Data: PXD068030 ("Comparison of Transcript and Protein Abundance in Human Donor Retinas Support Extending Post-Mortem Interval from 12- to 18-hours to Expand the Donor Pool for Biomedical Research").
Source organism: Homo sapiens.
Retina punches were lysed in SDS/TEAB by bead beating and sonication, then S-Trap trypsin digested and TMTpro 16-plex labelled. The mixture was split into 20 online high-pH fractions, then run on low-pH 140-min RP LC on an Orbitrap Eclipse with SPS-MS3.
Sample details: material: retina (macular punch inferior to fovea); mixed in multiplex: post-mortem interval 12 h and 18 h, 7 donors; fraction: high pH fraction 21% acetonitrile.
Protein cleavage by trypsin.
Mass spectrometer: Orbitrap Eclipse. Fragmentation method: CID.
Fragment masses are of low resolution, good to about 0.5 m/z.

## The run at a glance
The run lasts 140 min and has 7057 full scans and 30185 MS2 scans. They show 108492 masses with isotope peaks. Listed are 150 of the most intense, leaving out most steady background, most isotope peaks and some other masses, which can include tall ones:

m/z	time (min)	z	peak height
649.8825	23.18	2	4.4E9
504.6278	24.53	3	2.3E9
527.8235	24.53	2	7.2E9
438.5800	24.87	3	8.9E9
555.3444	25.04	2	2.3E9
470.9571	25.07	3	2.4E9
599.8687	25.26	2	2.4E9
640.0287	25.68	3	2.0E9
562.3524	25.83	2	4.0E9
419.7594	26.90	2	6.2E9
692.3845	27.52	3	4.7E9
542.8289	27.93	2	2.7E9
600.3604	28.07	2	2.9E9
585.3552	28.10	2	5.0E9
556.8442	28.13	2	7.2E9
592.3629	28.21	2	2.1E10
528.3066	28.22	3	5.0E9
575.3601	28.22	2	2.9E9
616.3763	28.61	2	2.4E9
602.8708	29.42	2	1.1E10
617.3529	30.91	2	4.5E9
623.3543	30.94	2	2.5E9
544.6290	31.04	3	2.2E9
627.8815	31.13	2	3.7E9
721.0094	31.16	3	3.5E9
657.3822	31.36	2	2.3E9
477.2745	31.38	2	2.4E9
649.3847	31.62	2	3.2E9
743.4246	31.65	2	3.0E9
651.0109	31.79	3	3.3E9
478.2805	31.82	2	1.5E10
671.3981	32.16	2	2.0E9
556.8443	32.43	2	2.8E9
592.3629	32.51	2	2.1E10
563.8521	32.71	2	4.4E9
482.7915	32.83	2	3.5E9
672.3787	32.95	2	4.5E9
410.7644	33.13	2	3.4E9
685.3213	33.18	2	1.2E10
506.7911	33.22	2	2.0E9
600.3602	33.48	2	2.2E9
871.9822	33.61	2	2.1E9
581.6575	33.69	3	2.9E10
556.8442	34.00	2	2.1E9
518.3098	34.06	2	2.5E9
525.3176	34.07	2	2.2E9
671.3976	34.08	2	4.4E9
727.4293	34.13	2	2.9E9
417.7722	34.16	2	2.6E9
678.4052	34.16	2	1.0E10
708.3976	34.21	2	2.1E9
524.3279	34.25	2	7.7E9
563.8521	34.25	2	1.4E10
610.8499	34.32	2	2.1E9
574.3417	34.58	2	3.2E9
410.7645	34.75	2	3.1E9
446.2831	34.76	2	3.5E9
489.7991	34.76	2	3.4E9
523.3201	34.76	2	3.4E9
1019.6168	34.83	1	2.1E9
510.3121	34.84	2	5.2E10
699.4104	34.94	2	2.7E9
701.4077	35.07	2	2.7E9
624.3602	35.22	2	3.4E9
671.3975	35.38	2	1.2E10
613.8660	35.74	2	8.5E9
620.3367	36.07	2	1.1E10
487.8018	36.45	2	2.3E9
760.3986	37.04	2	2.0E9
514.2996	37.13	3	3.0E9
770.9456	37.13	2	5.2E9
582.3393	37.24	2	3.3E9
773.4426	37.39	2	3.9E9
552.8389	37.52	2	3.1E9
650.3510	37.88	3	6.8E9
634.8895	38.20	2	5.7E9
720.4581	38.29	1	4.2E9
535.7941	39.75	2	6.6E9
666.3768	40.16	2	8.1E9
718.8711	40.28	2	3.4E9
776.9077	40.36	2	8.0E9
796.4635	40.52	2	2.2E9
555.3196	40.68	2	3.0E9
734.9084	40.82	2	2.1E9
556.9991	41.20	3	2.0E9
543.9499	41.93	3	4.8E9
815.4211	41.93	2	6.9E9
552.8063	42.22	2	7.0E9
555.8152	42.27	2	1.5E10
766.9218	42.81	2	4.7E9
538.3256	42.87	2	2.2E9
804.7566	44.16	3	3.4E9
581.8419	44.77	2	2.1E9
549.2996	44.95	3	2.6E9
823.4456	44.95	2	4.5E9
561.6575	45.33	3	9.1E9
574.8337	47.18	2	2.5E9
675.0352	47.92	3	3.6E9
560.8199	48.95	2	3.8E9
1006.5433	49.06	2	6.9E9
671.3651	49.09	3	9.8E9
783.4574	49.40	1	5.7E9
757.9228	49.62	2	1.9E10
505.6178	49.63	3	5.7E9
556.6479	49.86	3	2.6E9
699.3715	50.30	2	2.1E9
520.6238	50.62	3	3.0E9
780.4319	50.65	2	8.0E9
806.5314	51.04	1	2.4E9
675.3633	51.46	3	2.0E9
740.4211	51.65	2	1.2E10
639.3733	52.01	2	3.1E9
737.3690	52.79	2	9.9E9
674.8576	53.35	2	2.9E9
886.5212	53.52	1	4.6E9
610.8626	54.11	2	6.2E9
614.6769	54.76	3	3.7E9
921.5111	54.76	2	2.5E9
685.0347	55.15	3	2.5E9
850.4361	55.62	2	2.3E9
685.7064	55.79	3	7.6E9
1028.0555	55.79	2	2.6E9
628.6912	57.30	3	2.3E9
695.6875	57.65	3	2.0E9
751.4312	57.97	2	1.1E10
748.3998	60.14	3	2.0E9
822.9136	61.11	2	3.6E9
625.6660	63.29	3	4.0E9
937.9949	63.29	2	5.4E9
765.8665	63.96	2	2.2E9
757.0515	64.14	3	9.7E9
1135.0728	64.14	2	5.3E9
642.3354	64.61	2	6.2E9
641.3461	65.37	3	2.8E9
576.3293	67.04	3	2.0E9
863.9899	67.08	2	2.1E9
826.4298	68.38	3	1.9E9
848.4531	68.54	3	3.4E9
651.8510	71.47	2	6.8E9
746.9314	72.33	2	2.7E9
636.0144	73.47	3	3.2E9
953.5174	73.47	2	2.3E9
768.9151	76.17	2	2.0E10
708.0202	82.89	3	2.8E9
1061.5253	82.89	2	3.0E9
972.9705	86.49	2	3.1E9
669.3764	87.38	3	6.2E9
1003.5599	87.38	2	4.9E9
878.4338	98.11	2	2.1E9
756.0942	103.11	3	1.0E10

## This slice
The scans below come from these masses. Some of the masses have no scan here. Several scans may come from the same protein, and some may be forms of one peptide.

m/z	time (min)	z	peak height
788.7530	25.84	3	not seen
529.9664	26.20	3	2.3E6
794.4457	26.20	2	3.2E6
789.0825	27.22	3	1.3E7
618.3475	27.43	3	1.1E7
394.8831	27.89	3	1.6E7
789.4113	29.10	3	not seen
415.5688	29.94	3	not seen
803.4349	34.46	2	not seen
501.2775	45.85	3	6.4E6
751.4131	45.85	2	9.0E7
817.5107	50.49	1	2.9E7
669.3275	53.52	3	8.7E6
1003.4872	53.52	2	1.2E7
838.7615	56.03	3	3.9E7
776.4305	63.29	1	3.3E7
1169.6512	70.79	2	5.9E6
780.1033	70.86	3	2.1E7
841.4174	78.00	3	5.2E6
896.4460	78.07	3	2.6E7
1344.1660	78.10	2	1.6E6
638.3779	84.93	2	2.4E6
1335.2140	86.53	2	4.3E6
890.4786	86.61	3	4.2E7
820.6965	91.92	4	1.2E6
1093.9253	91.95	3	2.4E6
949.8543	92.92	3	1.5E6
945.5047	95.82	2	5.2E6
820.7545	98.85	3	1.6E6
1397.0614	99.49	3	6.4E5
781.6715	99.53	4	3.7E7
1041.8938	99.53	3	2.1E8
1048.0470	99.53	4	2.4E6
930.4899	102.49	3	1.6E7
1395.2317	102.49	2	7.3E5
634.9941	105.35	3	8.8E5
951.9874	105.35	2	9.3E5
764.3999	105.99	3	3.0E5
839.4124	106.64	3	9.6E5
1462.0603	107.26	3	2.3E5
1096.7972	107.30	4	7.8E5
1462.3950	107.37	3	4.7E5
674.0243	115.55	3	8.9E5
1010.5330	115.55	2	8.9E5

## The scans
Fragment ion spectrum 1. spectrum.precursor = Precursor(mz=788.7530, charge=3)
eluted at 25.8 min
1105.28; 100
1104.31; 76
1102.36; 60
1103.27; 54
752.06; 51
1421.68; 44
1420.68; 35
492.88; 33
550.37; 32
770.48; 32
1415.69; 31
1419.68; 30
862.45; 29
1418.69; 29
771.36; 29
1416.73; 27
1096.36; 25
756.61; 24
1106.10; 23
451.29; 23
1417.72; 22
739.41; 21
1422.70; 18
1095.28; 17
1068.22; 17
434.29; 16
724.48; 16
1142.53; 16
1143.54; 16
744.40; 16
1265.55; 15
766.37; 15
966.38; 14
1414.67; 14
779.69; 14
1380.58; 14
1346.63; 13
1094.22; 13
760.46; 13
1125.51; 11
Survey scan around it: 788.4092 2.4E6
Labelled peaks: 434.29 = y1-17, 451.29 = y1, 492.88 = y3^2, 550.37 = y4^2, 752.06 = y8^2, 862.45 = b5, 966.38 = y12^2, 1265.55 = b9, 1380.58 = b10, 1415.69 = y7, 1416.73 = y7 M+1
Possible identities:
1. (tmtpro)-QAENDSSNDDK(tmtpro)TK(tmtpro)	very strong

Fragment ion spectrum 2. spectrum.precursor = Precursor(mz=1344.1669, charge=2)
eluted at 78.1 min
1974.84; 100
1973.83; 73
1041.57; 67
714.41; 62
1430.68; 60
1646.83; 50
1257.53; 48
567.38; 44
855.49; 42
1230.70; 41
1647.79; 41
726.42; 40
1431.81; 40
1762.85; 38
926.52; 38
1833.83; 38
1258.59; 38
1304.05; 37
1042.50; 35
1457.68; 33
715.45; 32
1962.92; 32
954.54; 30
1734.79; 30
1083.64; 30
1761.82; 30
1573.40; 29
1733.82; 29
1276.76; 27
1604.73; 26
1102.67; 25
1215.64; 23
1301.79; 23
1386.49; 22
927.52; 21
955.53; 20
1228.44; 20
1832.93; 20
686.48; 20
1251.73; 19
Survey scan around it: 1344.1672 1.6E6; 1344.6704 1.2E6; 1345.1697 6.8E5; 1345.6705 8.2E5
Labelled peaks: 567.38 = b2, 686.48 = a3, 714.41 = b3, 715.45 = b3 M+1, 726.42 = y4, 855.49 = y5, 926.52 = b5, 927.52 = b5 M+1, 954.54 = y6, 955.53 = y6 M+1, 1041.57 = b6, 1042.50 = b6 M+1, 1083.64 = y7, 1230.70 = y8, 1257.53 = b8, 1258.59 = b8 M+1, 1301.79 = y9, 1386.49 = b9, 1430.68 = y10, 1431.81 = y10 M+1, 1457.68 = b10, 1604.73 = b11, 1646.83 = y12, 1647.79 = y12 M+1, 1733.82 = b12, 1734.79 = b12 M+1, 1761.82 = y13, 1762.85 = y13 M+1, 1832.93 = b13, 1973.83 = y15, 1974.84 = y15 M+1
Possible identities:
1. (tmtpro)-VYFPDDTDEAFEVESSTK(tmtpro)	very strong

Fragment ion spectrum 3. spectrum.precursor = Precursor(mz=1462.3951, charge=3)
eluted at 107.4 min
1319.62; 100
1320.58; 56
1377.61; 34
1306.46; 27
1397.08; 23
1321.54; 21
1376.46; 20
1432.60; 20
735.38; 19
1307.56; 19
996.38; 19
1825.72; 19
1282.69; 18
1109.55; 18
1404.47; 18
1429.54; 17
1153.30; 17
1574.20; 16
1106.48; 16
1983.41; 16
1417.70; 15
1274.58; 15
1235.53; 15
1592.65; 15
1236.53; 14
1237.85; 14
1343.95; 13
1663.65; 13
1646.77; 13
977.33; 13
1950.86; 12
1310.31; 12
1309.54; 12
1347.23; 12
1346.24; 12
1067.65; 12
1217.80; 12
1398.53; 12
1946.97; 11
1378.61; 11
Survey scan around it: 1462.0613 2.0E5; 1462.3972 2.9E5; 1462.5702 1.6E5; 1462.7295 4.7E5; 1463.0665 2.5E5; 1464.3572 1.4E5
Labelled peaks: 735.38 = b4, 977.33 = b6, 996.38 = y8, 1106.48 = b7, 1109.55 = y9, 1153.30 = y22^2, 1217.80 = y23^2, 1235.53 = b8, 1236.53 = b8 M+1, 1274.58 = y24^2, 1306.46 = b9, 1307.56 = b9 M+1, 1309.54 = y25^2, 1319.62 = y11, 1320.58 = y11 M+1, 1377.61 = b10, 1378.61 = b10 M+1, 1397.08 = y27^2, 1432.60 = y28^2 or y12, 1592.65 = b13, 1646.77 = y14, 1825.72 = y36^2, 1950.86 = b17, 1983.41 = y39^2
Possible identities:
1. (tmtpro)-DSLDLEEEAASGASSALEAGGSSGLEDVLPLLQQADELHR via the M+1 peak	strong

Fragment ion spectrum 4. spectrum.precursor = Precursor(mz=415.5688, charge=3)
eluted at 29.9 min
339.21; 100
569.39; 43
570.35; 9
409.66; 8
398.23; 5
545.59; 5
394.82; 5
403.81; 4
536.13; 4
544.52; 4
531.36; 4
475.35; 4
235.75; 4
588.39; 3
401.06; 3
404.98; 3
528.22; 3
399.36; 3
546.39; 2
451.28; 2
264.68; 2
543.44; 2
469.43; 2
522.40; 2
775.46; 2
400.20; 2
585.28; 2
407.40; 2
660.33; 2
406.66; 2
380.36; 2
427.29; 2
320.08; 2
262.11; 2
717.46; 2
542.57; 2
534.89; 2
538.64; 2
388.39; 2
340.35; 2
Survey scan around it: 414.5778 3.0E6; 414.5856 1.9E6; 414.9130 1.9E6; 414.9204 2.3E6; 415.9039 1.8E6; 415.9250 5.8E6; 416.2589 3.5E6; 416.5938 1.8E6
Labelled peaks: 235.75 = y4^2, 409.66 = p-18^3, 531.36 = b2, 585.28 = y5, 775.46 = b4
Possible identities:
1. (tmtpro)-ILEDAHSR	strong

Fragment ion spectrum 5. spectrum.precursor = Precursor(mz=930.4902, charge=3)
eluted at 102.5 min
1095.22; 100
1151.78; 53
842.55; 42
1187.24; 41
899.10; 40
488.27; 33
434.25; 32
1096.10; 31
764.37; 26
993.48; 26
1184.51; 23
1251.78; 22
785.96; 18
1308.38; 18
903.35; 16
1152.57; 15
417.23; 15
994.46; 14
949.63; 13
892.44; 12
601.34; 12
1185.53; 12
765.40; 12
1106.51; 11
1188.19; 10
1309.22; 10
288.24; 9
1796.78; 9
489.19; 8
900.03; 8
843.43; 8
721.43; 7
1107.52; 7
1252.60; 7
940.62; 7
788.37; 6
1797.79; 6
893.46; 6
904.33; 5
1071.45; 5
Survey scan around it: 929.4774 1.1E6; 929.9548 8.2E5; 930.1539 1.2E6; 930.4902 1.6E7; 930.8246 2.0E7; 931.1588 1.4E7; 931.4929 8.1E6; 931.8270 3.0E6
Labelled peaks: 288.24 = y2, 417.23 = y3, 434.25 = b1, 488.27 = y4, 489.19 = y4 M+1, 601.34 = y5, 721.43 = b11^2, 764.37 = y6, 765.40 = y6 M+1, 785.96 = b12^2, 788.37 = b5, 842.55 = b13^2, 892.44 = y7, 893.46 = y7 M+1, 899.10 = b14^2, 903.35 = b6, 904.33 = b6 M+1, 940.62 = b15-18^2, 949.63 = b15^2, 993.48 = y8, 994.46 = y8 M+1, 1071.45 = b8, 1095.22 = b17^2, 1106.51 = y9, 1107.52 = y9 M+1, 1151.78 = b18^2, 1184.51 = b9, 1185.53 = b9 M+1, 1187.24 = b19^2, 1251.78 = b20^2, 1308.38 = b21^2, 1796.78 = b14, 1797.79 = b14 M+1
Possible identities:
1. (tmtpro)-EPGEADPAIQEELITQYLAELR	very strong

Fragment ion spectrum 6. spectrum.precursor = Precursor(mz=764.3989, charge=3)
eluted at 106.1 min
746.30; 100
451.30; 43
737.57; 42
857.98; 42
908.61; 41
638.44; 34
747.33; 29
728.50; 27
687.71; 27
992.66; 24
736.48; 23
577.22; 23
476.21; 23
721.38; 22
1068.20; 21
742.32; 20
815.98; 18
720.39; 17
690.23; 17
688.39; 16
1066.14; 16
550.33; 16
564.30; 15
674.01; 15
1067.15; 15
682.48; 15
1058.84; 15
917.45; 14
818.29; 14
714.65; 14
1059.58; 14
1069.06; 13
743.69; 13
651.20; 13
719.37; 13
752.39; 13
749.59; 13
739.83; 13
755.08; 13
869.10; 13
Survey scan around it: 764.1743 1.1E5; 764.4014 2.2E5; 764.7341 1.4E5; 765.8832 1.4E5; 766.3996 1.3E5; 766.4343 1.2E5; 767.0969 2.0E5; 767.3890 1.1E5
Labelled peaks: 476.21 = y3, 577.22 = y4, 638.44 = b9^2, 687.71 = b10^2, 690.23 = y5, 728.50 = b11-18^2, 737.57 = b11^2, 818.29 = y6, 857.98 = b13^2, 908.61 = b14^2, 917.45 = y7, 992.66 = b15-18^2
Possible identities:
1. (tmtpro)-GLAEDIENEVVQITWN(deam)R	strong

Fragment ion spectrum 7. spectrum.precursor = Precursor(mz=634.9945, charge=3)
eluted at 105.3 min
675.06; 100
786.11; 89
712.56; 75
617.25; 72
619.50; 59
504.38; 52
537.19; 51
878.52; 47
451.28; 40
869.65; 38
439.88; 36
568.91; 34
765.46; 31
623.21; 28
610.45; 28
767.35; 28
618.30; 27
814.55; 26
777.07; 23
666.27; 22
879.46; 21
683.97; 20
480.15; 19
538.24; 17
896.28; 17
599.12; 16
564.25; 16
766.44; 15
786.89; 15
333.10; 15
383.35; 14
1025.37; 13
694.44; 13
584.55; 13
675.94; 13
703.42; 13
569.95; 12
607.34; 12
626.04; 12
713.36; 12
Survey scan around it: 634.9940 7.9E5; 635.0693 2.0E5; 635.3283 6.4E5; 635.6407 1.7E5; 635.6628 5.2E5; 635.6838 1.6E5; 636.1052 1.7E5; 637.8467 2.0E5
Labelled peaks: 333.10 = y3, 383.35 = b4^2, 480.15 = y4, 537.19 = y5, 538.24 = y5 M+1, 568.91 = b7^2, 610.45 = b8-18^2, 619.50 = b8^2, 666.27 = y6, 675.06 = b9-18^2, 683.97 = b9^2, 694.44 = b3, 703.42 = b10-18^2, 712.56 = b10^2, 765.46 = b4, 766.44 = b4 M+1, 767.35 = y7, 777.07 = b11-18^2, 786.11 = b11^2, 814.55 = b12^2, 869.65 = b13-18^2, 878.52 = b5 or b13^2, 896.28 = y8, 1025.37 = y9
Possible identities:
1. (tmtpro)-LLYAIEETEGFGQE	very strong

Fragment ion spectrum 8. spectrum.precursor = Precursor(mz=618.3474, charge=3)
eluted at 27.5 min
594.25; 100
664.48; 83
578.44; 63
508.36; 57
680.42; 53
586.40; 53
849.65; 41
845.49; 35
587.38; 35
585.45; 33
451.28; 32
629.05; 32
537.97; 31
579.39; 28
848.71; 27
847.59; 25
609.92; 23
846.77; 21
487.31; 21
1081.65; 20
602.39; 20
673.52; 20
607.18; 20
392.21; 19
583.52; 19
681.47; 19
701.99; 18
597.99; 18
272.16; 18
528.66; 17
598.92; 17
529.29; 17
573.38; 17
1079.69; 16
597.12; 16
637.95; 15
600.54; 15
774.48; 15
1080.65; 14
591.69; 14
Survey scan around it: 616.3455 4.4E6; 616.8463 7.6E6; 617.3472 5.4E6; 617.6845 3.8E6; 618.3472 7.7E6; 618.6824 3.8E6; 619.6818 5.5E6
Labelled peaks: 451.28 = y1, 487.31 = b6^2, 508.36 = y2, 537.97 = b7^2, 578.44 = b8-18^2, 600.54 = y9-18^2, 629.05 = b9-18^2, 637.95 = b9^2, 664.48 = b10-18^2, 673.52 = b10^2, 680.42 = y4, 681.47 = y4 M+1, 701.99 = b11^2
Possible identities:
1. (tmtpro)-TETHAETVTAGK(tmtpro)	very strong

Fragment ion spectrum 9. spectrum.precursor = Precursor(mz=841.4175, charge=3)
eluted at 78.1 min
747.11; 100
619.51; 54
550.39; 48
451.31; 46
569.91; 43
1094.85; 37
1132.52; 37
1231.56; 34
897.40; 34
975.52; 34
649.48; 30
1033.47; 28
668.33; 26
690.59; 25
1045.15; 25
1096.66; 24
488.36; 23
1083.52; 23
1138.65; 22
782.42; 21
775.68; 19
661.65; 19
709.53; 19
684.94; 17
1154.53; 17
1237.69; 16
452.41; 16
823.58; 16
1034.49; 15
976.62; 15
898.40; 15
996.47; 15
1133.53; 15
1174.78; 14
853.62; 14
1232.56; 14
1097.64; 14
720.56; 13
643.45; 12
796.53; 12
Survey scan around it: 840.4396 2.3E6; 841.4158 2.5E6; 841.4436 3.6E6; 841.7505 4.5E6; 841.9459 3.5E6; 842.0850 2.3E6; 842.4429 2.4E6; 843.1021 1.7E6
Labelled peaks: 619.51 = b8^2, 643.45 = y11^2, 668.33 = y5, 684.94 = b9^2, 720.56 = b10^2, 782.42 = y6, 897.40 = y7, 898.40 = y7 M+1, 975.52 = b6, 996.47 = y8, 1045.15 = y18^2 or b16^2, 1083.52 = y9, 1094.85 = b17^2, 1138.65 = b7, 1154.53 = y10, 1174.78 = b18^2, 1237.69 = b8
Possible identities:
1. (tmtpro)-EILDEAYVMASVDNPHVC(cam)R	very strong

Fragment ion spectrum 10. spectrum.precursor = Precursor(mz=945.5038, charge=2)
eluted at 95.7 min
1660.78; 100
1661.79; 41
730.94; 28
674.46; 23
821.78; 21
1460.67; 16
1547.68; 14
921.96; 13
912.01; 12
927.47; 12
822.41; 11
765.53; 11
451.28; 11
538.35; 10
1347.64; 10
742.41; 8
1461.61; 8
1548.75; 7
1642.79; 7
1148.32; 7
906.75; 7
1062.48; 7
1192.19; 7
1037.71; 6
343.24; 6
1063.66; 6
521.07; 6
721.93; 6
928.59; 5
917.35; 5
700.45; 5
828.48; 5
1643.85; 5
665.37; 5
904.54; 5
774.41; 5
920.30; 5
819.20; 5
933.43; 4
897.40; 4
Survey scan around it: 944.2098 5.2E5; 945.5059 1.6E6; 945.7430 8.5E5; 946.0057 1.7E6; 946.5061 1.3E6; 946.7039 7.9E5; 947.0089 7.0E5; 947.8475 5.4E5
Labelled peaks: 343.24 = y3, 828.48 = y8, 933.43 = b6, 1062.48 = b7, 1063.66 = b7 M+1, 1347.64 = b10, 1460.67 = b11, 1461.61 = b11 M+1, 1547.68 = b12, 1548.75 = b12 M+1, 1642.79 = b13-18, 1660.78 = b13, 1661.79 = b13 M+1
Possible identities:
1. (tmtpro)-ILDTADEN(deam)GLLSLPN	strong

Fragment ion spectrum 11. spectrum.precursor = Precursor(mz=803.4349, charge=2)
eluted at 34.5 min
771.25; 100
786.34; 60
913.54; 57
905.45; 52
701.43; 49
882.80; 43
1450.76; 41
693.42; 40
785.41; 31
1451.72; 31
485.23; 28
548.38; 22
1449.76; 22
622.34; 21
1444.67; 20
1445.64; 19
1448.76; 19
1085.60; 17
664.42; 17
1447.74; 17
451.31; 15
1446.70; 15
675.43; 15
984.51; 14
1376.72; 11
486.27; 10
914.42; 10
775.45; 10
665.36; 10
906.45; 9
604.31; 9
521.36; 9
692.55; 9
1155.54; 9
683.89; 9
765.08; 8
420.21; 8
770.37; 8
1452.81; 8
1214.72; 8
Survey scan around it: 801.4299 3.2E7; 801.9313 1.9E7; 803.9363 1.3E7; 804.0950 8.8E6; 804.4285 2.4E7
Labelled peaks: 451.31 = y1, 521.36 = b2, 604.31 = b3-18, 622.34 = b3, 675.43 = b4-18, 693.42 = b4, 701.43 = y3, 905.45 = b6, 906.45 = b6 M+1, 913.54 = y5, 914.42 = y5 M+1, 984.51 = y6, 1085.60 = y7, 1155.54 = b8, 1214.72 = y8
Possible identities:
1. (tmtpro)-SETAPDSYK(tmtpro)	very strong

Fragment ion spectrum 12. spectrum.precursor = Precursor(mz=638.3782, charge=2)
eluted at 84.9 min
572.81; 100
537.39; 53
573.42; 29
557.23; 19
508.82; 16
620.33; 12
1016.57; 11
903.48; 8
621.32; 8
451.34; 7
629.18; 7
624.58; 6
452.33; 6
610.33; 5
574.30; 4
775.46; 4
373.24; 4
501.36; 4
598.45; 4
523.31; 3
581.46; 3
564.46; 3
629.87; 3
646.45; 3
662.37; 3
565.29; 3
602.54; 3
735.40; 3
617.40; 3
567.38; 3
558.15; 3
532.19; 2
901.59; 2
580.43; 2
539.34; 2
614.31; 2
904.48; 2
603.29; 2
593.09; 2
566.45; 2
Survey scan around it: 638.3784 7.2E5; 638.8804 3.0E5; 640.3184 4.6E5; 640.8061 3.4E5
Labelled peaks: 373.24 = y4, 501.36 = y5, 614.31 = y6, 662.37 = b3, 775.46 = b4, 903.48 = b5, 904.48 = b5 M+1, 1016.57 = b6
Possible identities:
1. (tmtpro)-EEVLQLGAL	strong

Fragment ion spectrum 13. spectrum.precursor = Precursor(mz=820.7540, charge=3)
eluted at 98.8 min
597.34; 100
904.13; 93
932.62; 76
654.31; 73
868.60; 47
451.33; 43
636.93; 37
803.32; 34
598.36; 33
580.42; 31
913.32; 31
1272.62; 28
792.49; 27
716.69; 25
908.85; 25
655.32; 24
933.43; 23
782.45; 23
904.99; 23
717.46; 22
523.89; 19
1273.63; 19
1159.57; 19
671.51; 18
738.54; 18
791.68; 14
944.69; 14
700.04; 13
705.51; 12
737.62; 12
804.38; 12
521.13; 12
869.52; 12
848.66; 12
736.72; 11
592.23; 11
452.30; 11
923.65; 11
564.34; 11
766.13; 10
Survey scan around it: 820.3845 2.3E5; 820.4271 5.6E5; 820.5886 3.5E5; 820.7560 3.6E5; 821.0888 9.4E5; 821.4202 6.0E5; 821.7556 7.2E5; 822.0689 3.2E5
Labelled peaks: 523.89 = b7^2, 597.34 = y5, 598.36 = y5 M+1, 636.93 = b9^2, 654.31 = y6, 655.32 = y6 M+1, 782.45 = y8 or b11^2, 868.60 = b13^2, 904.13 = b14^2, 923.65 = b15-18^2, 932.62 = b15^2, 1159.57 = b8, 1272.62 = b9, 1273.63 = b9 M+1
Possible identities:
1. (tmtpro)-ALEVEEALLC(cam)MDGAGPPDLR	strong

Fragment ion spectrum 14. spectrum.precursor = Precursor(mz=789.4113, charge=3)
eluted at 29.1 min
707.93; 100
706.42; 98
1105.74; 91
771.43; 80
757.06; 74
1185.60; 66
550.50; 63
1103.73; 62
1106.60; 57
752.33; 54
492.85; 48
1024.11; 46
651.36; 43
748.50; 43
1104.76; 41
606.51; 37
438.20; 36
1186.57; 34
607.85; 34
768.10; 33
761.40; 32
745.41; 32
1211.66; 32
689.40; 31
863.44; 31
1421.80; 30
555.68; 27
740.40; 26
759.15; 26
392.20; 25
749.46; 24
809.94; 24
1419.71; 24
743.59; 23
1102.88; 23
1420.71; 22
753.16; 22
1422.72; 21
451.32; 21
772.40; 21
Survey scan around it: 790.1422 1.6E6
Against scan 1, the neutral mass is about 1.97 Da heavier. Recurring here: that scan's y1, y3^2, y4^2 and y8^2.
Labelled peaks: 451.32 = y1, 492.85 = y3^2, 550.50 = y4^2, 607.85 = y5^2, 743.59 = y8-18^2, 748.50 = b4, 749.46 = b4 M+1, 752.33 = y8^2, 809.94 = y9^2, 863.44 = b5
Possible identities:
1. (tmtpro)-QAEN(deam)DSSN(deam)DDK(tmtpro)TK(tmtpro)	strong
2. (tmtpro)-Q(deam)AENDSSN(deam)DDK(tmtpro)TK(tmtpro)	very weak

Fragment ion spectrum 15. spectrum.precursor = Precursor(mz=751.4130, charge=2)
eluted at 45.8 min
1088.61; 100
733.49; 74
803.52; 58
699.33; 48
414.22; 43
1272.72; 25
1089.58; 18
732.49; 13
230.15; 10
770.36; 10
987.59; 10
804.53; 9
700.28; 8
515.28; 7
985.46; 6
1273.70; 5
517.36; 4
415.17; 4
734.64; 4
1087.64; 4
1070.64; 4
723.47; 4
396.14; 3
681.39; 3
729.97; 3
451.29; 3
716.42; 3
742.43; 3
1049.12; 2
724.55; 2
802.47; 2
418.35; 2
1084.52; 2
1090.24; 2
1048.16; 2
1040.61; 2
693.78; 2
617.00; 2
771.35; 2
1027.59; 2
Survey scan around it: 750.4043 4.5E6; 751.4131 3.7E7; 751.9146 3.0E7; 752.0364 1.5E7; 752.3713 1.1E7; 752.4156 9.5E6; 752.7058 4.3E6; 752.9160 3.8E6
Labelled peaks: 230.15 = y2, 396.14 = y4-18, 414.22 = y4, 415.17 = y4 M+1, 418.35 = b1, 515.28 = y5, 517.36 = b2, 681.39 = y7-18, 699.33 = y7, 700.28 = y7 M+1, 732.49 = b4, 742.43 = p-18^2, 770.36 = y8, 771.35 = y8 M+1, 803.52 = b5, 804.53 = b5 M+1, 985.46 = y10, 987.59 = b7, 1070.64 = b8-18, 1084.52 = y11, 1088.61 = b8, 1089.58 = b8 M+1, 1272.72 = b10, 1273.70 = b10 M+1
Possible identities:
1. (tmtpro)-IVSQAPSTPSPN	very strong

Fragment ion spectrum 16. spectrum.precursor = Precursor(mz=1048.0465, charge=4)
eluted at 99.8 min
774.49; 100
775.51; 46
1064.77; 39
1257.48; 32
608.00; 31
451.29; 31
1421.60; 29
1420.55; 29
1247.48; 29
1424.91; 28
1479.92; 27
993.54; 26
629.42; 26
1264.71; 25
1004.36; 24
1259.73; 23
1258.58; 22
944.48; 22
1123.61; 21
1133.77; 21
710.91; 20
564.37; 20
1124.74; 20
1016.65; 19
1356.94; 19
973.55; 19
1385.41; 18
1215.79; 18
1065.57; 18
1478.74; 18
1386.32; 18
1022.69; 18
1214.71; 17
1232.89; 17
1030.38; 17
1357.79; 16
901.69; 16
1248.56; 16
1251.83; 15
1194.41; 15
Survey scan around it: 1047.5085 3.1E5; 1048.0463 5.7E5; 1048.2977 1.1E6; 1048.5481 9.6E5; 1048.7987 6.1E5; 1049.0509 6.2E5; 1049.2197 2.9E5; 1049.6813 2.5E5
Labelled peaks: 451.29 = y1, 564.37 = y2, 608.00 = y8^2, 629.42 = b8^2, 710.91 = b9^2, 774.49 = y4, 775.51 = y4 M+1, 1004.36 = y6, 1022.69 = y15^2, 1064.77 = b16-18^2, 1194.41 = y18^2, 1214.71 = y8, 1251.83 = b19^2, 1257.48 = b8, 1258.58 = b8 M+1, 1356.94 = y21^2, 1385.41 = y22^2, 1420.55 = b9, 1421.60 = b9 M+1
Possible identities:
1. (tmtpro)-YYPTAEEVYGPEVETIVQEEDTQPLTEPIIK(tmtpro)	strong

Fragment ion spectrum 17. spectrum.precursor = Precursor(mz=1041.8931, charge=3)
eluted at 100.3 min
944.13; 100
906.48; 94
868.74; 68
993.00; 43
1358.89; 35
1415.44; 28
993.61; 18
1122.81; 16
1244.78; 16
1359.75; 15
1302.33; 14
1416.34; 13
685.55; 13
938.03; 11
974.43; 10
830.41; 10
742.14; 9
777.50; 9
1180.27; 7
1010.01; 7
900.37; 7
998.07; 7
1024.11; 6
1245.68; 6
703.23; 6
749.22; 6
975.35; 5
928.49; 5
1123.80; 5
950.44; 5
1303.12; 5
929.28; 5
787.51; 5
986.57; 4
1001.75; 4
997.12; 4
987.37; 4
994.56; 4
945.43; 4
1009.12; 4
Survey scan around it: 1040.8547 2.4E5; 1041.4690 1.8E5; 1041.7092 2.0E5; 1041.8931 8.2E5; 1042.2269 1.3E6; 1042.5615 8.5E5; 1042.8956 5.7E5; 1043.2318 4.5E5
Labelled peaks: 685.55 = b11^2, 742.14 = b12^2, 777.50 = b13^2, 906.48 = b15^2, 974.43 = b7, 975.35 = b7 M+1, 1122.81 = b16^2, 1180.27 = b17^2, 1244.78 = b18^2, 1302.33 = b19^2, 1358.89 = b20^2, 1415.44 = b21^2
Possible identities:
1. (tmtpro)-AAGEVLEPANLLAEEK(tmtpro)DEDLLFE	strong

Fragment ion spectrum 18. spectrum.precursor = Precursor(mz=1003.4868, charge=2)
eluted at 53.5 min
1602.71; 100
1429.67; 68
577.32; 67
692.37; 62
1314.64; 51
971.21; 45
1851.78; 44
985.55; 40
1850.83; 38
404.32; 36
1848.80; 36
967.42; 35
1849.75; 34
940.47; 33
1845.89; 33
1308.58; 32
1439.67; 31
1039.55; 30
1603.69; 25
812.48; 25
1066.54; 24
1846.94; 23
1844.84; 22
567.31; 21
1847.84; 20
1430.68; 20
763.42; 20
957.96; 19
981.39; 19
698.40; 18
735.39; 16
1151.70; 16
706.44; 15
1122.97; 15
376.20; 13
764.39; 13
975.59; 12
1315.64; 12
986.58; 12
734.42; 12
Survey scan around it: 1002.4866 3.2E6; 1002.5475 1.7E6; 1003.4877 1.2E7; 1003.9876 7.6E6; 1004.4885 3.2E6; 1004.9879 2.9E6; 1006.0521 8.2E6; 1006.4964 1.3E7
Labelled peaks: 376.20 = a1, 404.32 = b1, 567.31 = b2, 577.32 = y5, 692.37 = y6, 698.40 = b3, 812.48 = b4, 940.47 = b5, 967.42 = y8, 1039.55 = b6, 1066.54 = y9, 1308.58 = y11, 1314.64 = b8, 1315.64 = b8 M+1, 1429.67 = b9, 1430.68 = b9 M+1, 1439.67 = y12, 1602.71 = y13, 1603.69 = y13 M+1
Possible identities:
1. (tmtpro)-VYMNQVC(cam)DDTITSR	very strong

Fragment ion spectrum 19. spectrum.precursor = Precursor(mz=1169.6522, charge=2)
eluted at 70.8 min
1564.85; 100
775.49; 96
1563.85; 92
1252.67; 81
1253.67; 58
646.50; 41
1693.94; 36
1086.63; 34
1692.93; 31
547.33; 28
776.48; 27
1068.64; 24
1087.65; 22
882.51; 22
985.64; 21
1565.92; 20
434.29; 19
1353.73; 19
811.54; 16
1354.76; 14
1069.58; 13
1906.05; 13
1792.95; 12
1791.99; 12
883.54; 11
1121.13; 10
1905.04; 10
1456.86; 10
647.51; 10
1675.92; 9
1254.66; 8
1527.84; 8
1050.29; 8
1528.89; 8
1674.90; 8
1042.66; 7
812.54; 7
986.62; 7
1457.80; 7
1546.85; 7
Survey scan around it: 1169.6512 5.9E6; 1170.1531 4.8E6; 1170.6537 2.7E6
Labelled peaks: 434.29 = b1, 547.33 = b2, 646.50 = b3, 647.51 = b3 M+1, 775.49 = b4, 776.48 = b4 M+1, 811.54 = y7, 812.54 = y7 M+1, 882.51 = y8, 883.54 = y8 M+1, 985.64 = b6, 986.62 = b6 M+1, 1068.64 = y10 or b7-18, 1086.63 = b7, 1087.65 = b7 M+1, 1252.67 = y12, 1253.67 = y12 M+1, 1353.73 = y13, 1354.76 = y13 M+1, 1456.86 = b11, 1457.80 = b11 M+1, 1527.84 = b12, 1528.89 = b12 M+1, 1546.85 = y15-17, 1563.85 = y15, 1564.85 = y15 M+1, 1674.90 = y16-18, 1675.92 = y16-17, 1692.93 = y16, 1693.94 = y16 M+1, 1791.99 = y17, 1792.95 = y17 M+1, 1905.04 = y18, 1906.05 = y18 M+1
Possible identities:
1. (tmtpro)-ELVEPLTPSGEAPNQALLR	very strong

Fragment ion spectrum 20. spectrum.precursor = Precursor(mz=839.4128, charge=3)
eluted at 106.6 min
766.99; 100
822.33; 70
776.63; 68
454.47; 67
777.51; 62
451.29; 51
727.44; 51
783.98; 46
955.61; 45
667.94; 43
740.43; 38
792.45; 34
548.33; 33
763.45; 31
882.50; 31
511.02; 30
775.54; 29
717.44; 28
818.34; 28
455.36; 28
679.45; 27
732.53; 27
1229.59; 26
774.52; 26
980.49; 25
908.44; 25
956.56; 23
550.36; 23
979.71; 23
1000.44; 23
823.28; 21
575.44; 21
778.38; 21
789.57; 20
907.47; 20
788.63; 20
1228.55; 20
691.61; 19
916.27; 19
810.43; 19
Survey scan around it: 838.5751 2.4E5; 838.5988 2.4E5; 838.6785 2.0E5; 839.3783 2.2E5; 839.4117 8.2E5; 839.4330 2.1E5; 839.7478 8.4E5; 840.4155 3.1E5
Labelled peaks: none made
Possible identities: no confident match

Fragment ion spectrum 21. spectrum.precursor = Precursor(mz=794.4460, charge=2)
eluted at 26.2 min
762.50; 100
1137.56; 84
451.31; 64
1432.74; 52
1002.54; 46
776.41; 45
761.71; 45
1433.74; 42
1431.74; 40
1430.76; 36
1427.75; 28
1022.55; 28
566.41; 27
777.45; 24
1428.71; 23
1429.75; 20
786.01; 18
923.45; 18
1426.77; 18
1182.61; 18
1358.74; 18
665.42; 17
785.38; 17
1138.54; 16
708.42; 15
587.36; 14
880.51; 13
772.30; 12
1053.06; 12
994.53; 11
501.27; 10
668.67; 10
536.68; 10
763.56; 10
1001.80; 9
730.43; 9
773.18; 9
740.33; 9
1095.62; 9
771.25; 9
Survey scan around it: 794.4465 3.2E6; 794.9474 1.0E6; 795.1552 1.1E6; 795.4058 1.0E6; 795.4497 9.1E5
Labelled peaks: 451.31 = y1, 566.41 = y2 or a3, 665.42 = y3, 708.42 = b4, 776.41 = y4-17, 785.38 = p-18^2, 880.51 = y5, 923.45 = b6, 994.53 = y6, 1022.55 = b7, 1095.62 = y7, 1137.56 = b8, 1138.54 = b8 M+1, 1182.61 = y8
Possible identities:
1. (tmtpro)-TSTNSQVDK(tmtpro)	very strong

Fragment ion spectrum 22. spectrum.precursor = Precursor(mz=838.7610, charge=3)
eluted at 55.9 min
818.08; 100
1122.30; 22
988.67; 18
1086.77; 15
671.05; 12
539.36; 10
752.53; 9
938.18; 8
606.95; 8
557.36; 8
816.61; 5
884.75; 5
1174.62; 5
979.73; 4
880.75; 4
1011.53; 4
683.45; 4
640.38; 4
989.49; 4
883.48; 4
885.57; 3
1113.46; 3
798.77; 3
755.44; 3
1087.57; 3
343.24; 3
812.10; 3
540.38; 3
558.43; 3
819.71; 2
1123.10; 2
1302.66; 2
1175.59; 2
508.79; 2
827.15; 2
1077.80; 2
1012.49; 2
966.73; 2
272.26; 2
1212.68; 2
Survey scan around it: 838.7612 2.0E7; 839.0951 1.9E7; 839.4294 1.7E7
Labelled peaks: 272.26 = y2, 343.24 = y3, 539.36 = y5, 540.38 = y5 M+1, 557.36 = b6^2, 606.95 = b7^2, 640.38 = y6, 671.05 = b8^2, 683.45 = b3, 752.53 = b9^2, 755.44 = y7, 816.61 = b10^2, 880.75 = b11^2, 883.48 = y8, 938.18 = b12^2, 988.67 = b13^2, 1011.53 = y9, 1012.49 = y9 M+1, 1086.77 = b15^2, 1122.30 = b16^2, 1174.62 = y10, 1175.59 = y10 M+1, 1212.68 = b7, 1302.66 = y11
Possible identities:
1. (tmtpro)-LHQDWEVQYQQDTPVAPR	very strong

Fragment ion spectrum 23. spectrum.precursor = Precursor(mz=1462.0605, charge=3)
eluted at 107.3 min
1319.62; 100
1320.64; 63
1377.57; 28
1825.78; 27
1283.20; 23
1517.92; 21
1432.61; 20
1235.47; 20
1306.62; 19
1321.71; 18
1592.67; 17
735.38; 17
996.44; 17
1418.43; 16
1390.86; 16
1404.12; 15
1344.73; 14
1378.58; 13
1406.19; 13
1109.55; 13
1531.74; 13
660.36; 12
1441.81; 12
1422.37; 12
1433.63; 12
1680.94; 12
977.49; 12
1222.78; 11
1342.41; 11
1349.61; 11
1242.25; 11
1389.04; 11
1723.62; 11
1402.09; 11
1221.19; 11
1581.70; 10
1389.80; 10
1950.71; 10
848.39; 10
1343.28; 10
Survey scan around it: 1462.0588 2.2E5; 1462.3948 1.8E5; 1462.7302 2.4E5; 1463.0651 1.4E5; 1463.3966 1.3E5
Labelled peaks: 660.36 = y11^2, 735.38 = b4, 848.39 = b5, 977.49 = b6, 996.44 = y8, 1109.55 = y9, 1235.47 = b8, 1306.62 = b9, 1319.62 = y11, 1320.64 = y11 M+1, 1349.61 = a10, 1377.57 = b10, 1378.58 = b10 M+1, 1432.61 = y12 or y28^2, 1531.74 = y13, 1581.70 = b30^2, 1592.67 = b13, 1825.78 = y36^2
Possible identities:
1. (tmtpro)-DSLDLEEEAASGASSALEAGGSSGLEDVLPLLQQADELHR	strong

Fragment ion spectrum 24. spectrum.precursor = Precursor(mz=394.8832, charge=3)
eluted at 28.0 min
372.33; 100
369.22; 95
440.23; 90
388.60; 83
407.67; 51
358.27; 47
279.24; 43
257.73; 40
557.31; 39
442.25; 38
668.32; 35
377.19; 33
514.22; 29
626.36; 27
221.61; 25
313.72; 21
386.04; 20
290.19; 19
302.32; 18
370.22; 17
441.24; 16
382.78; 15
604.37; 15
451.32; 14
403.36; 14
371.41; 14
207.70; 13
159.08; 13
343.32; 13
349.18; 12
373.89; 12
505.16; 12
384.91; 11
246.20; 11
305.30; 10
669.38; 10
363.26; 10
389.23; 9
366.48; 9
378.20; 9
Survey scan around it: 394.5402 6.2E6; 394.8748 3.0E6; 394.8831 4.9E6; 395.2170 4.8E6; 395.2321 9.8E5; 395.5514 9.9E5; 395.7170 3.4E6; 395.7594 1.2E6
Labelled peaks: 159.08 = imm W, 221.61 = b1^2, 279.24 = b2^2, 313.72 = y5^2, 369.22 = y3, 370.22 = y3 M+1, 372.33 = b3^2, 407.67 = b4^2, 440.23 = y4, 441.24 = y4 M+1, 442.25 = b1, 557.31 = b2, 626.36 = y5
Possible identities:
1. (tmtpro)-HDWAPPR	very strong

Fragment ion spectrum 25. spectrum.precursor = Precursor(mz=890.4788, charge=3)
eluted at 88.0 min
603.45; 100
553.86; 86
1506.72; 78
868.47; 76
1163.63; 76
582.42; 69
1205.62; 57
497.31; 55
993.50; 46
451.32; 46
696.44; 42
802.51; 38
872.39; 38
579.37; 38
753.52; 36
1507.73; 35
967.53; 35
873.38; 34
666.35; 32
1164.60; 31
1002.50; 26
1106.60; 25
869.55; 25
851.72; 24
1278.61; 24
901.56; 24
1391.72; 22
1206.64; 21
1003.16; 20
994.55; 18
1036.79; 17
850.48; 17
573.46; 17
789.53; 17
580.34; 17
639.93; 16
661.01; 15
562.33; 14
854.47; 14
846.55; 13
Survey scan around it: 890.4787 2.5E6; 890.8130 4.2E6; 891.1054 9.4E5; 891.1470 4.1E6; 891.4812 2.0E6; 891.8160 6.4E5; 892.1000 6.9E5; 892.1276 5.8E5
Labelled peaks: 451.32 = y1, 562.33 = y2-17, 579.37 = y2, 580.34 = y2 M+1, 582.42 = y8^2, 603.45 = b8^2, 639.93 = y9^2, 661.01 = b9^2, 666.35 = y3, 696.44 = b10^2, 753.52 = y4, 802.51 = b12^2, 850.48 = y5-18, 851.72 = b13^2, 868.47 = y5, 869.55 = y5 M+1, 901.56 = b14^2, 967.53 = y6, 993.50 = b6, 994.55 = b6 M+1, 1002.50 = b16^2, 1106.60 = b7, 1163.63 = y8, 1164.60 = y8 M+1, 1205.62 = b8, 1206.64 = b8 M+1, 1278.61 = y9, 1391.72 = b10, 1506.72 = b11, 1507.73 = b11 M+1
Possible identities:
1. (tmtpro)-SMEIEVLVDADPVVDSSQK(tmtpro)	very strong

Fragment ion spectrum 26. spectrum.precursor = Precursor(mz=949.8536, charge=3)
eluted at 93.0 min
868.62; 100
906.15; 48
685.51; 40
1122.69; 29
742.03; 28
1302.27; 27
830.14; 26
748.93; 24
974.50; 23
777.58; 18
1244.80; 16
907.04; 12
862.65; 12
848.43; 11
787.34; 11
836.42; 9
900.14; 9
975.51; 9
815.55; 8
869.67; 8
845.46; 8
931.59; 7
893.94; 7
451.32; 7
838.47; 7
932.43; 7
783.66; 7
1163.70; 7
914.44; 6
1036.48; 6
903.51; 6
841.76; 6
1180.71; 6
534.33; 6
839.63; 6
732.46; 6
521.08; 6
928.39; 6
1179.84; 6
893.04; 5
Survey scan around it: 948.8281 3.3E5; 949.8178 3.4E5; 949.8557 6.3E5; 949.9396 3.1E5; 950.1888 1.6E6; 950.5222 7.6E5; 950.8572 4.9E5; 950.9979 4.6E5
Relative to scan 17, the neutral mass is about 276.12 Da lighter. Shared peaks include scan 17's b7, b11^2, b12^2, b13^2, b15^2, b16^2, b18^2 and b19^2.
Labelled peaks: 685.51 = b11^2, 732.46 = b5, 742.03 = b12^2, 777.58 = b13^2, 845.46 = b6, 906.15 = b15^2, 974.50 = b7, 975.51 = b7 M+1, 1036.48 = y6, 1122.69 = b16^2, 1163.70 = y18-18^2, 1244.80 = b18^2, 1302.27 = b19^2
Possible identities:
1. (tmtpro)-AAGEVLEPANLLAEEK(tmtpro)DEDLL	strong

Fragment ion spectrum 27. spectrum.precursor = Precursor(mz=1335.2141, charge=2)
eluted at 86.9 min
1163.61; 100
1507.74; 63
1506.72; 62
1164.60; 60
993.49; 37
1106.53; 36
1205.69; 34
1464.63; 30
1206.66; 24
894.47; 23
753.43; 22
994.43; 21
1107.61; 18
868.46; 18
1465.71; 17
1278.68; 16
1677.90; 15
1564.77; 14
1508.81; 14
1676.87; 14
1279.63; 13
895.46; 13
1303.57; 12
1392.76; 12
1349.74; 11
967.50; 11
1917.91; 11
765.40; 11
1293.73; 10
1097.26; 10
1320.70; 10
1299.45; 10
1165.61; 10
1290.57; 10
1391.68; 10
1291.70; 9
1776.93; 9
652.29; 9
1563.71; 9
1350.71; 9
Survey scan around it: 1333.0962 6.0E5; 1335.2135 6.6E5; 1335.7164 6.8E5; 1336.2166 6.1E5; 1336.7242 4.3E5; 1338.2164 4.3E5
Same neutral mass as scan 25, at another charge. Shared peaks include that scan's b8, b10, b11, y4, y5, y6, y8 and y9.
Labelled peaks: 652.29 = b3, 753.43 = y4, 765.40 = b4, 868.46 = y5, 894.47 = b5, 895.46 = b5 M+1, 967.50 = y6, 993.49 = b6, 994.43 = b6 M+1, 1106.53 = b7, 1107.61 = b7 M+1, 1163.61 = y8, 1164.60 = y8 M+1, 1205.69 = b8, 1206.66 = b8 M+1, 1278.68 = y9, 1279.63 = y9 M+1, 1320.70 = b9, 1349.74 = y10, 1350.71 = y10 M+1, 1391.68 = b10, 1464.63 = y11, 1465.71 = y11 M+1, 1506.72 = b11, 1507.74 = b11 M+1, 1563.71 = y12, 1676.87 = y13, 1677.90 = y13 M+1
Possible identities:
1. (tmtpro)-SMEIEVLVDADPVVDSSQK(tmtpro)	very strong

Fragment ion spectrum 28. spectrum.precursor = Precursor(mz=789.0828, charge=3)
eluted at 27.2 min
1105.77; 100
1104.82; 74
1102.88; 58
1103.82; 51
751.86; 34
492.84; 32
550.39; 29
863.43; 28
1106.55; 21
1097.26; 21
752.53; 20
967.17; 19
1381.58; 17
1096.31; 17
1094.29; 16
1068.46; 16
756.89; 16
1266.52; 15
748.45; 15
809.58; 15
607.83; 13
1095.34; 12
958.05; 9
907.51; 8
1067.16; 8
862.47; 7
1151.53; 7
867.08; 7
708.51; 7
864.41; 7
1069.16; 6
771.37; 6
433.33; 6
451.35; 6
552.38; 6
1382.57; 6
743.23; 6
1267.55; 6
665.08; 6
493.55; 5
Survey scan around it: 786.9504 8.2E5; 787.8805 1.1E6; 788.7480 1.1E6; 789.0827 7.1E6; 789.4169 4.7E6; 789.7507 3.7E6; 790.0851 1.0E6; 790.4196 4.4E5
Relative to scan 14, this peptide measures about 0.99 Da lighter. Shared peaks include scan 14's b4, b5, y1, y3^2, y4^2, y5^2, y8^2 and y9^2.
Labelled peaks: 451.35 = y1, 492.84 = y3^2, 550.39 = y4^2, 552.38 = y2, 607.83 = y5^2, 665.08 = y6^2, 708.51 = y7^2, 748.45 = b4, 751.86 = y8^2, 809.58 = y9^2, 863.43 = b5, 864.41 = b5 M+1, 867.08 = y10^2, 907.51 = b11^2, 958.05 = b12^2 or y12-18^2, 967.17 = y12^2, 1151.53 = b8, 1266.52 = b9, 1267.55 = b9 M+1, 1381.58 = b10, 1382.57 = b10 M+1
Possible identities:
1. (tmtpro)-QAEN(deam)DSSNDDK(tmtpro)TK(tmtpro)	strong

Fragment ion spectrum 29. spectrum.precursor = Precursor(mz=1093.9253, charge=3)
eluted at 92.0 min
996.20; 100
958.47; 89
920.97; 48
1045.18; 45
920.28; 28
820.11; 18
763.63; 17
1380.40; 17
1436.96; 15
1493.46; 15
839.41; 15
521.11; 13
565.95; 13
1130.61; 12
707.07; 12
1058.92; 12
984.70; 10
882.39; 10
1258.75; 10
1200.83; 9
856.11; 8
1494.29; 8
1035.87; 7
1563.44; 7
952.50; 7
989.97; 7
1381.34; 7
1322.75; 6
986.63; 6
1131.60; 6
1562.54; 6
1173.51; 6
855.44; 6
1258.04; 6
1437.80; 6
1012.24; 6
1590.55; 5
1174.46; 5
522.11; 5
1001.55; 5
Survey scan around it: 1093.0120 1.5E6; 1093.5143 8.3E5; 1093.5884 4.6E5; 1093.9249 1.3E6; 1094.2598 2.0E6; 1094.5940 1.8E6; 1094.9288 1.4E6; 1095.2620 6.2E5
Compared with scan 17, this peptide measures about 156.10 Da heavier. Moved by the same mass, divided by the ion's charge: that scan's b7 to 1130.61 (b8 here), b11^2 to 763.63 (b12^2 here), b12^2 to 820.11 (b13^2 here), b13^2 to 855.44 (b14^2 here), b15^2 to 984.70 (b16^2 here).
Labelled peaks: 521.11 = y4, 522.11 = y4 M+1, 565.95 = b8^2, 707.07 = b11^2, 763.63 = b12^2, 820.11 = b13^2, 839.41 = b18^3, 855.44 = b14^2, 882.39 = b19^3, 920.28 = b15^2, 920.97 = b20^3, 958.47 = b21^3, 984.70 = b16^2, 996.20 = b22^3, 1001.55 = b7, 1045.18 = b23^3, 1130.61 = b8, 1131.60 = b8 M+1, 1200.83 = b17^2, 1322.75 = b19^2, 1380.40 = b20^2, 1436.96 = b21^2, 1493.46 = b22^2
Possible identities:
1. (tmtpro)-RAAGEVLEPANLLAEEK(tmtpro)DEDLLFE	very strong

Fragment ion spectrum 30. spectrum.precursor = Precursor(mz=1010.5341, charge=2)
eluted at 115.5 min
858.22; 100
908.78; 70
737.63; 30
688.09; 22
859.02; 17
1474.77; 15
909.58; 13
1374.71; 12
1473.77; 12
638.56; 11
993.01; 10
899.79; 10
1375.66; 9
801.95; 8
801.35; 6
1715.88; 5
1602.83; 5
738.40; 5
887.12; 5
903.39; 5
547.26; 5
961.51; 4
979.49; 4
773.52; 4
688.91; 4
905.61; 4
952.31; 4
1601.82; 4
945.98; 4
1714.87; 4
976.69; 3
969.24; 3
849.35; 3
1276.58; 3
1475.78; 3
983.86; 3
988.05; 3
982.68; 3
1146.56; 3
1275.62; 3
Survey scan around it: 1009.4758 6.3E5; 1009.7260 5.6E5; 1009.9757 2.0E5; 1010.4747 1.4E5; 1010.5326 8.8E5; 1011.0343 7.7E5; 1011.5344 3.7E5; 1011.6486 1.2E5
Labelled peaks: 547.26 = y4, 903.39 = b6, 1146.56 = b8, 1275.62 = b9, 1374.71 = b10, 1375.66 = b10 M+1, 1473.77 = b11, 1474.77 = y12, 1475.78 = y12 M+1, 1601.82 = b12, 1714.87 = b13
Possible identities:
1. (tmtpro)-GLAEDIENEVVQITW	strong

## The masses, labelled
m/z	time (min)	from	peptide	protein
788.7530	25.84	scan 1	(tmtpro)-QAENDSSNDDK(tmtpro)TK(tmtpro)	SRRT
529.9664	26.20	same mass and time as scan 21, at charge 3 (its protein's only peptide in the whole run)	(tmtpro)-TSTNSQVDK(tmtpro)	SERINC3 (rests on one peptide)
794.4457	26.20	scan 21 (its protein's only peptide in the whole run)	(tmtpro)-TSTNSQVDK(tmtpro)	SERINC3 (rests on one peptide)
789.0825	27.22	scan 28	(tmtpro)-QAEN(deam)DSSNDDK(tmtpro)TK(tmtpro)	SRRT
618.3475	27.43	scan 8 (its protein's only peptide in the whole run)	(tmtpro)-TETHAETVTAGK(tmtpro)	TCF20 (rests on one peptide)
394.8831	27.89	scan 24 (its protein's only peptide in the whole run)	(tmtpro)-HDWAPPR	ZNF608 (or a close relative) (rests on one peptide)
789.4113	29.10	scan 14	(tmtpro)-QAEN(deam)DSSN(deam)DDK(tmtpro)TK(tmtpro) (site uncertain)	SRRT
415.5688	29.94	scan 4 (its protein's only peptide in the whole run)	(tmtpro)-ILEDAHSR	MYO5B (rests on one peptide)
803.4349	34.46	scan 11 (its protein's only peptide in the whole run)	(tmtpro)-SETAPDSYK(tmtpro)	MAP7 (rests on one peptide)
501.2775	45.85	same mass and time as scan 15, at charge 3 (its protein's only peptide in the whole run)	(tmtpro)-IVSQAPSTPSPN	CDH2 (rests on one peptide)
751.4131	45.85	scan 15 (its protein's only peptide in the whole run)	(tmtpro)-IVSQAPSTPSPN	CDH2 (rests on one peptide)
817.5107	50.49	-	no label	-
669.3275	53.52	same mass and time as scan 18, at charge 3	(tmtpro)-VYMNQVC(cam)DDTITSR	ARMCX3
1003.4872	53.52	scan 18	(tmtpro)-VYMNQVC(cam)DDTITSR	ARMCX3
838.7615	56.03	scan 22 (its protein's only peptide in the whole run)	(tmtpro)-LHQDWEVQYQQDTPVAPR	YIF1B (rests on one peptide)
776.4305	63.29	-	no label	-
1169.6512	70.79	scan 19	(tmtpro)-ELVEPLTPSGEAPNQALLR	EGFR
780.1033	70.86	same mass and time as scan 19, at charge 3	(tmtpro)-ELVEPLTPSGEAPNQALLR	EGFR
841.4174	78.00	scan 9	(tmtpro)-EILDEAYVMASVDNPHVC(cam)R	EGFR
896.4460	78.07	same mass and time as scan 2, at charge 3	(tmtpro)-VYFPDDTDEAFEVESSTK(tmtpro)	MYO7A
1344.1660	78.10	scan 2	(tmtpro)-VYFPDDTDEAFEVESSTK(tmtpro)	MYO7A
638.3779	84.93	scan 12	(tmtpro)-EEVLQLGAL	MYO7A
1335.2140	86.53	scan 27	(tmtpro)-SMEIEVLVDADPVVDSSQK(tmtpro)	ACOT7
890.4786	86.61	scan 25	(tmtpro)-SMEIEVLVDADPVVDSSQK(tmtpro)	ACOT7
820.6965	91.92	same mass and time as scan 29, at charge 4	(tmtpro)-RAAGEVLEPANLLAEEK(tmtpro)DEDLLFE	ATP6V1D
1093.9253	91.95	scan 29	(tmtpro)-RAAGEVLEPANLLAEEK(tmtpro)DEDLLFE	ATP6V1D
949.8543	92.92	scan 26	(tmtpro)-AAGEVLEPANLLAEEK(tmtpro)DEDLL	ATP6V1D
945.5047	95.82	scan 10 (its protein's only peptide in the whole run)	(tmtpro)-ILDTADEN(deam)GLLSLPN	ERLEC1 (rests on one peptide)
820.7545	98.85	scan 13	(tmtpro)-ALEVEEALLC(cam)MDGAGPPDLR	TYMP
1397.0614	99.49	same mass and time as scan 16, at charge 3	(tmtpro)-YYPTAEEVYGPEVETIVQEEDTQPLTEPIIK(tmtpro)	EFTUD2
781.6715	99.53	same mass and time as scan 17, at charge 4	(tmtpro)-AAGEVLEPANLLAEEK(tmtpro)DEDLLFE	ATP6V1D
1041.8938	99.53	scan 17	(tmtpro)-AAGEVLEPANLLAEEK(tmtpro)DEDLLFE	ATP6V1D
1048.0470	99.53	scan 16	(tmtpro)-YYPTAEEVYGPEVETIVQEEDTQPLTEPIIK(tmtpro)	EFTUD2
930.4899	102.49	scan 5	(tmtpro)-EPGEADPAIQEELITQYLAELR	TBCD
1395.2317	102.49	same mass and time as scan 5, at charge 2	(tmtpro)-EPGEADPAIQEELITQYLAELR	TBCD
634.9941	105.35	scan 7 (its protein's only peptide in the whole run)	(tmtpro)-LLYAIEETEGFGQE	WWP2 (rests on one peptide)
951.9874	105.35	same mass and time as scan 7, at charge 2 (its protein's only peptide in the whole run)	(tmtpro)-LLYAIEETEGFGQE	WWP2 (rests on one peptide)
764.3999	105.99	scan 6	(tmtpro)-GLAEDIENEVVQITWN(deam)R	EFTUD2
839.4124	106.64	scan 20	no label	-
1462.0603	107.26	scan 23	(tmtpro)-DSLDLEEEAASGASSALEAGGSSGLEDVLPLLQQADELHR	RMDN3
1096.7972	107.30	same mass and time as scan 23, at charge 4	(tmtpro)-DSLDLEEEAASGASSALEAGGSSGLEDVLPLLQQADELHR	RMDN3
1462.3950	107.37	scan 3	(tmtpro)-DSLDLEEEAASGASSALEAGGSSGLEDVLPLLQQADELHR via the M+1 peak	RMDN3
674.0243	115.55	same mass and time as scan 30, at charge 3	(tmtpro)-GLAEDIENEVVQITW	EFTUD2
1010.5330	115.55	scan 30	(tmtpro)-GLAEDIENEVVQITW	EFTUD2

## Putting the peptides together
- Scans 2 and 12: 2 peptides of Unconventional myosin-VIIa (MYO7A, Q13402). These scans cover residues 1906-1923 and 2032-2040 of its 2215 residues.
- Scans 6, 16 and 30: 3 peptides of 116 kDa U5 small nuclear ribonucleoprotein component (EFTUD2, Q15029). These scans cover residues 65-95 and 695-711 of its 972 residues.
- Scans 9 and 19: 2 peptides of Epidermal growth factor receptor (EGFR, P00533). These scans cover residues 687-705 and 758-776 of its 1210 residues.
- Scans 17, 26 and 29: 3 peptides of V-type proton ATPase subunit D (ATP6V1D, Q9Y5K8). These scans cover residues 224-247 of its 247 residues.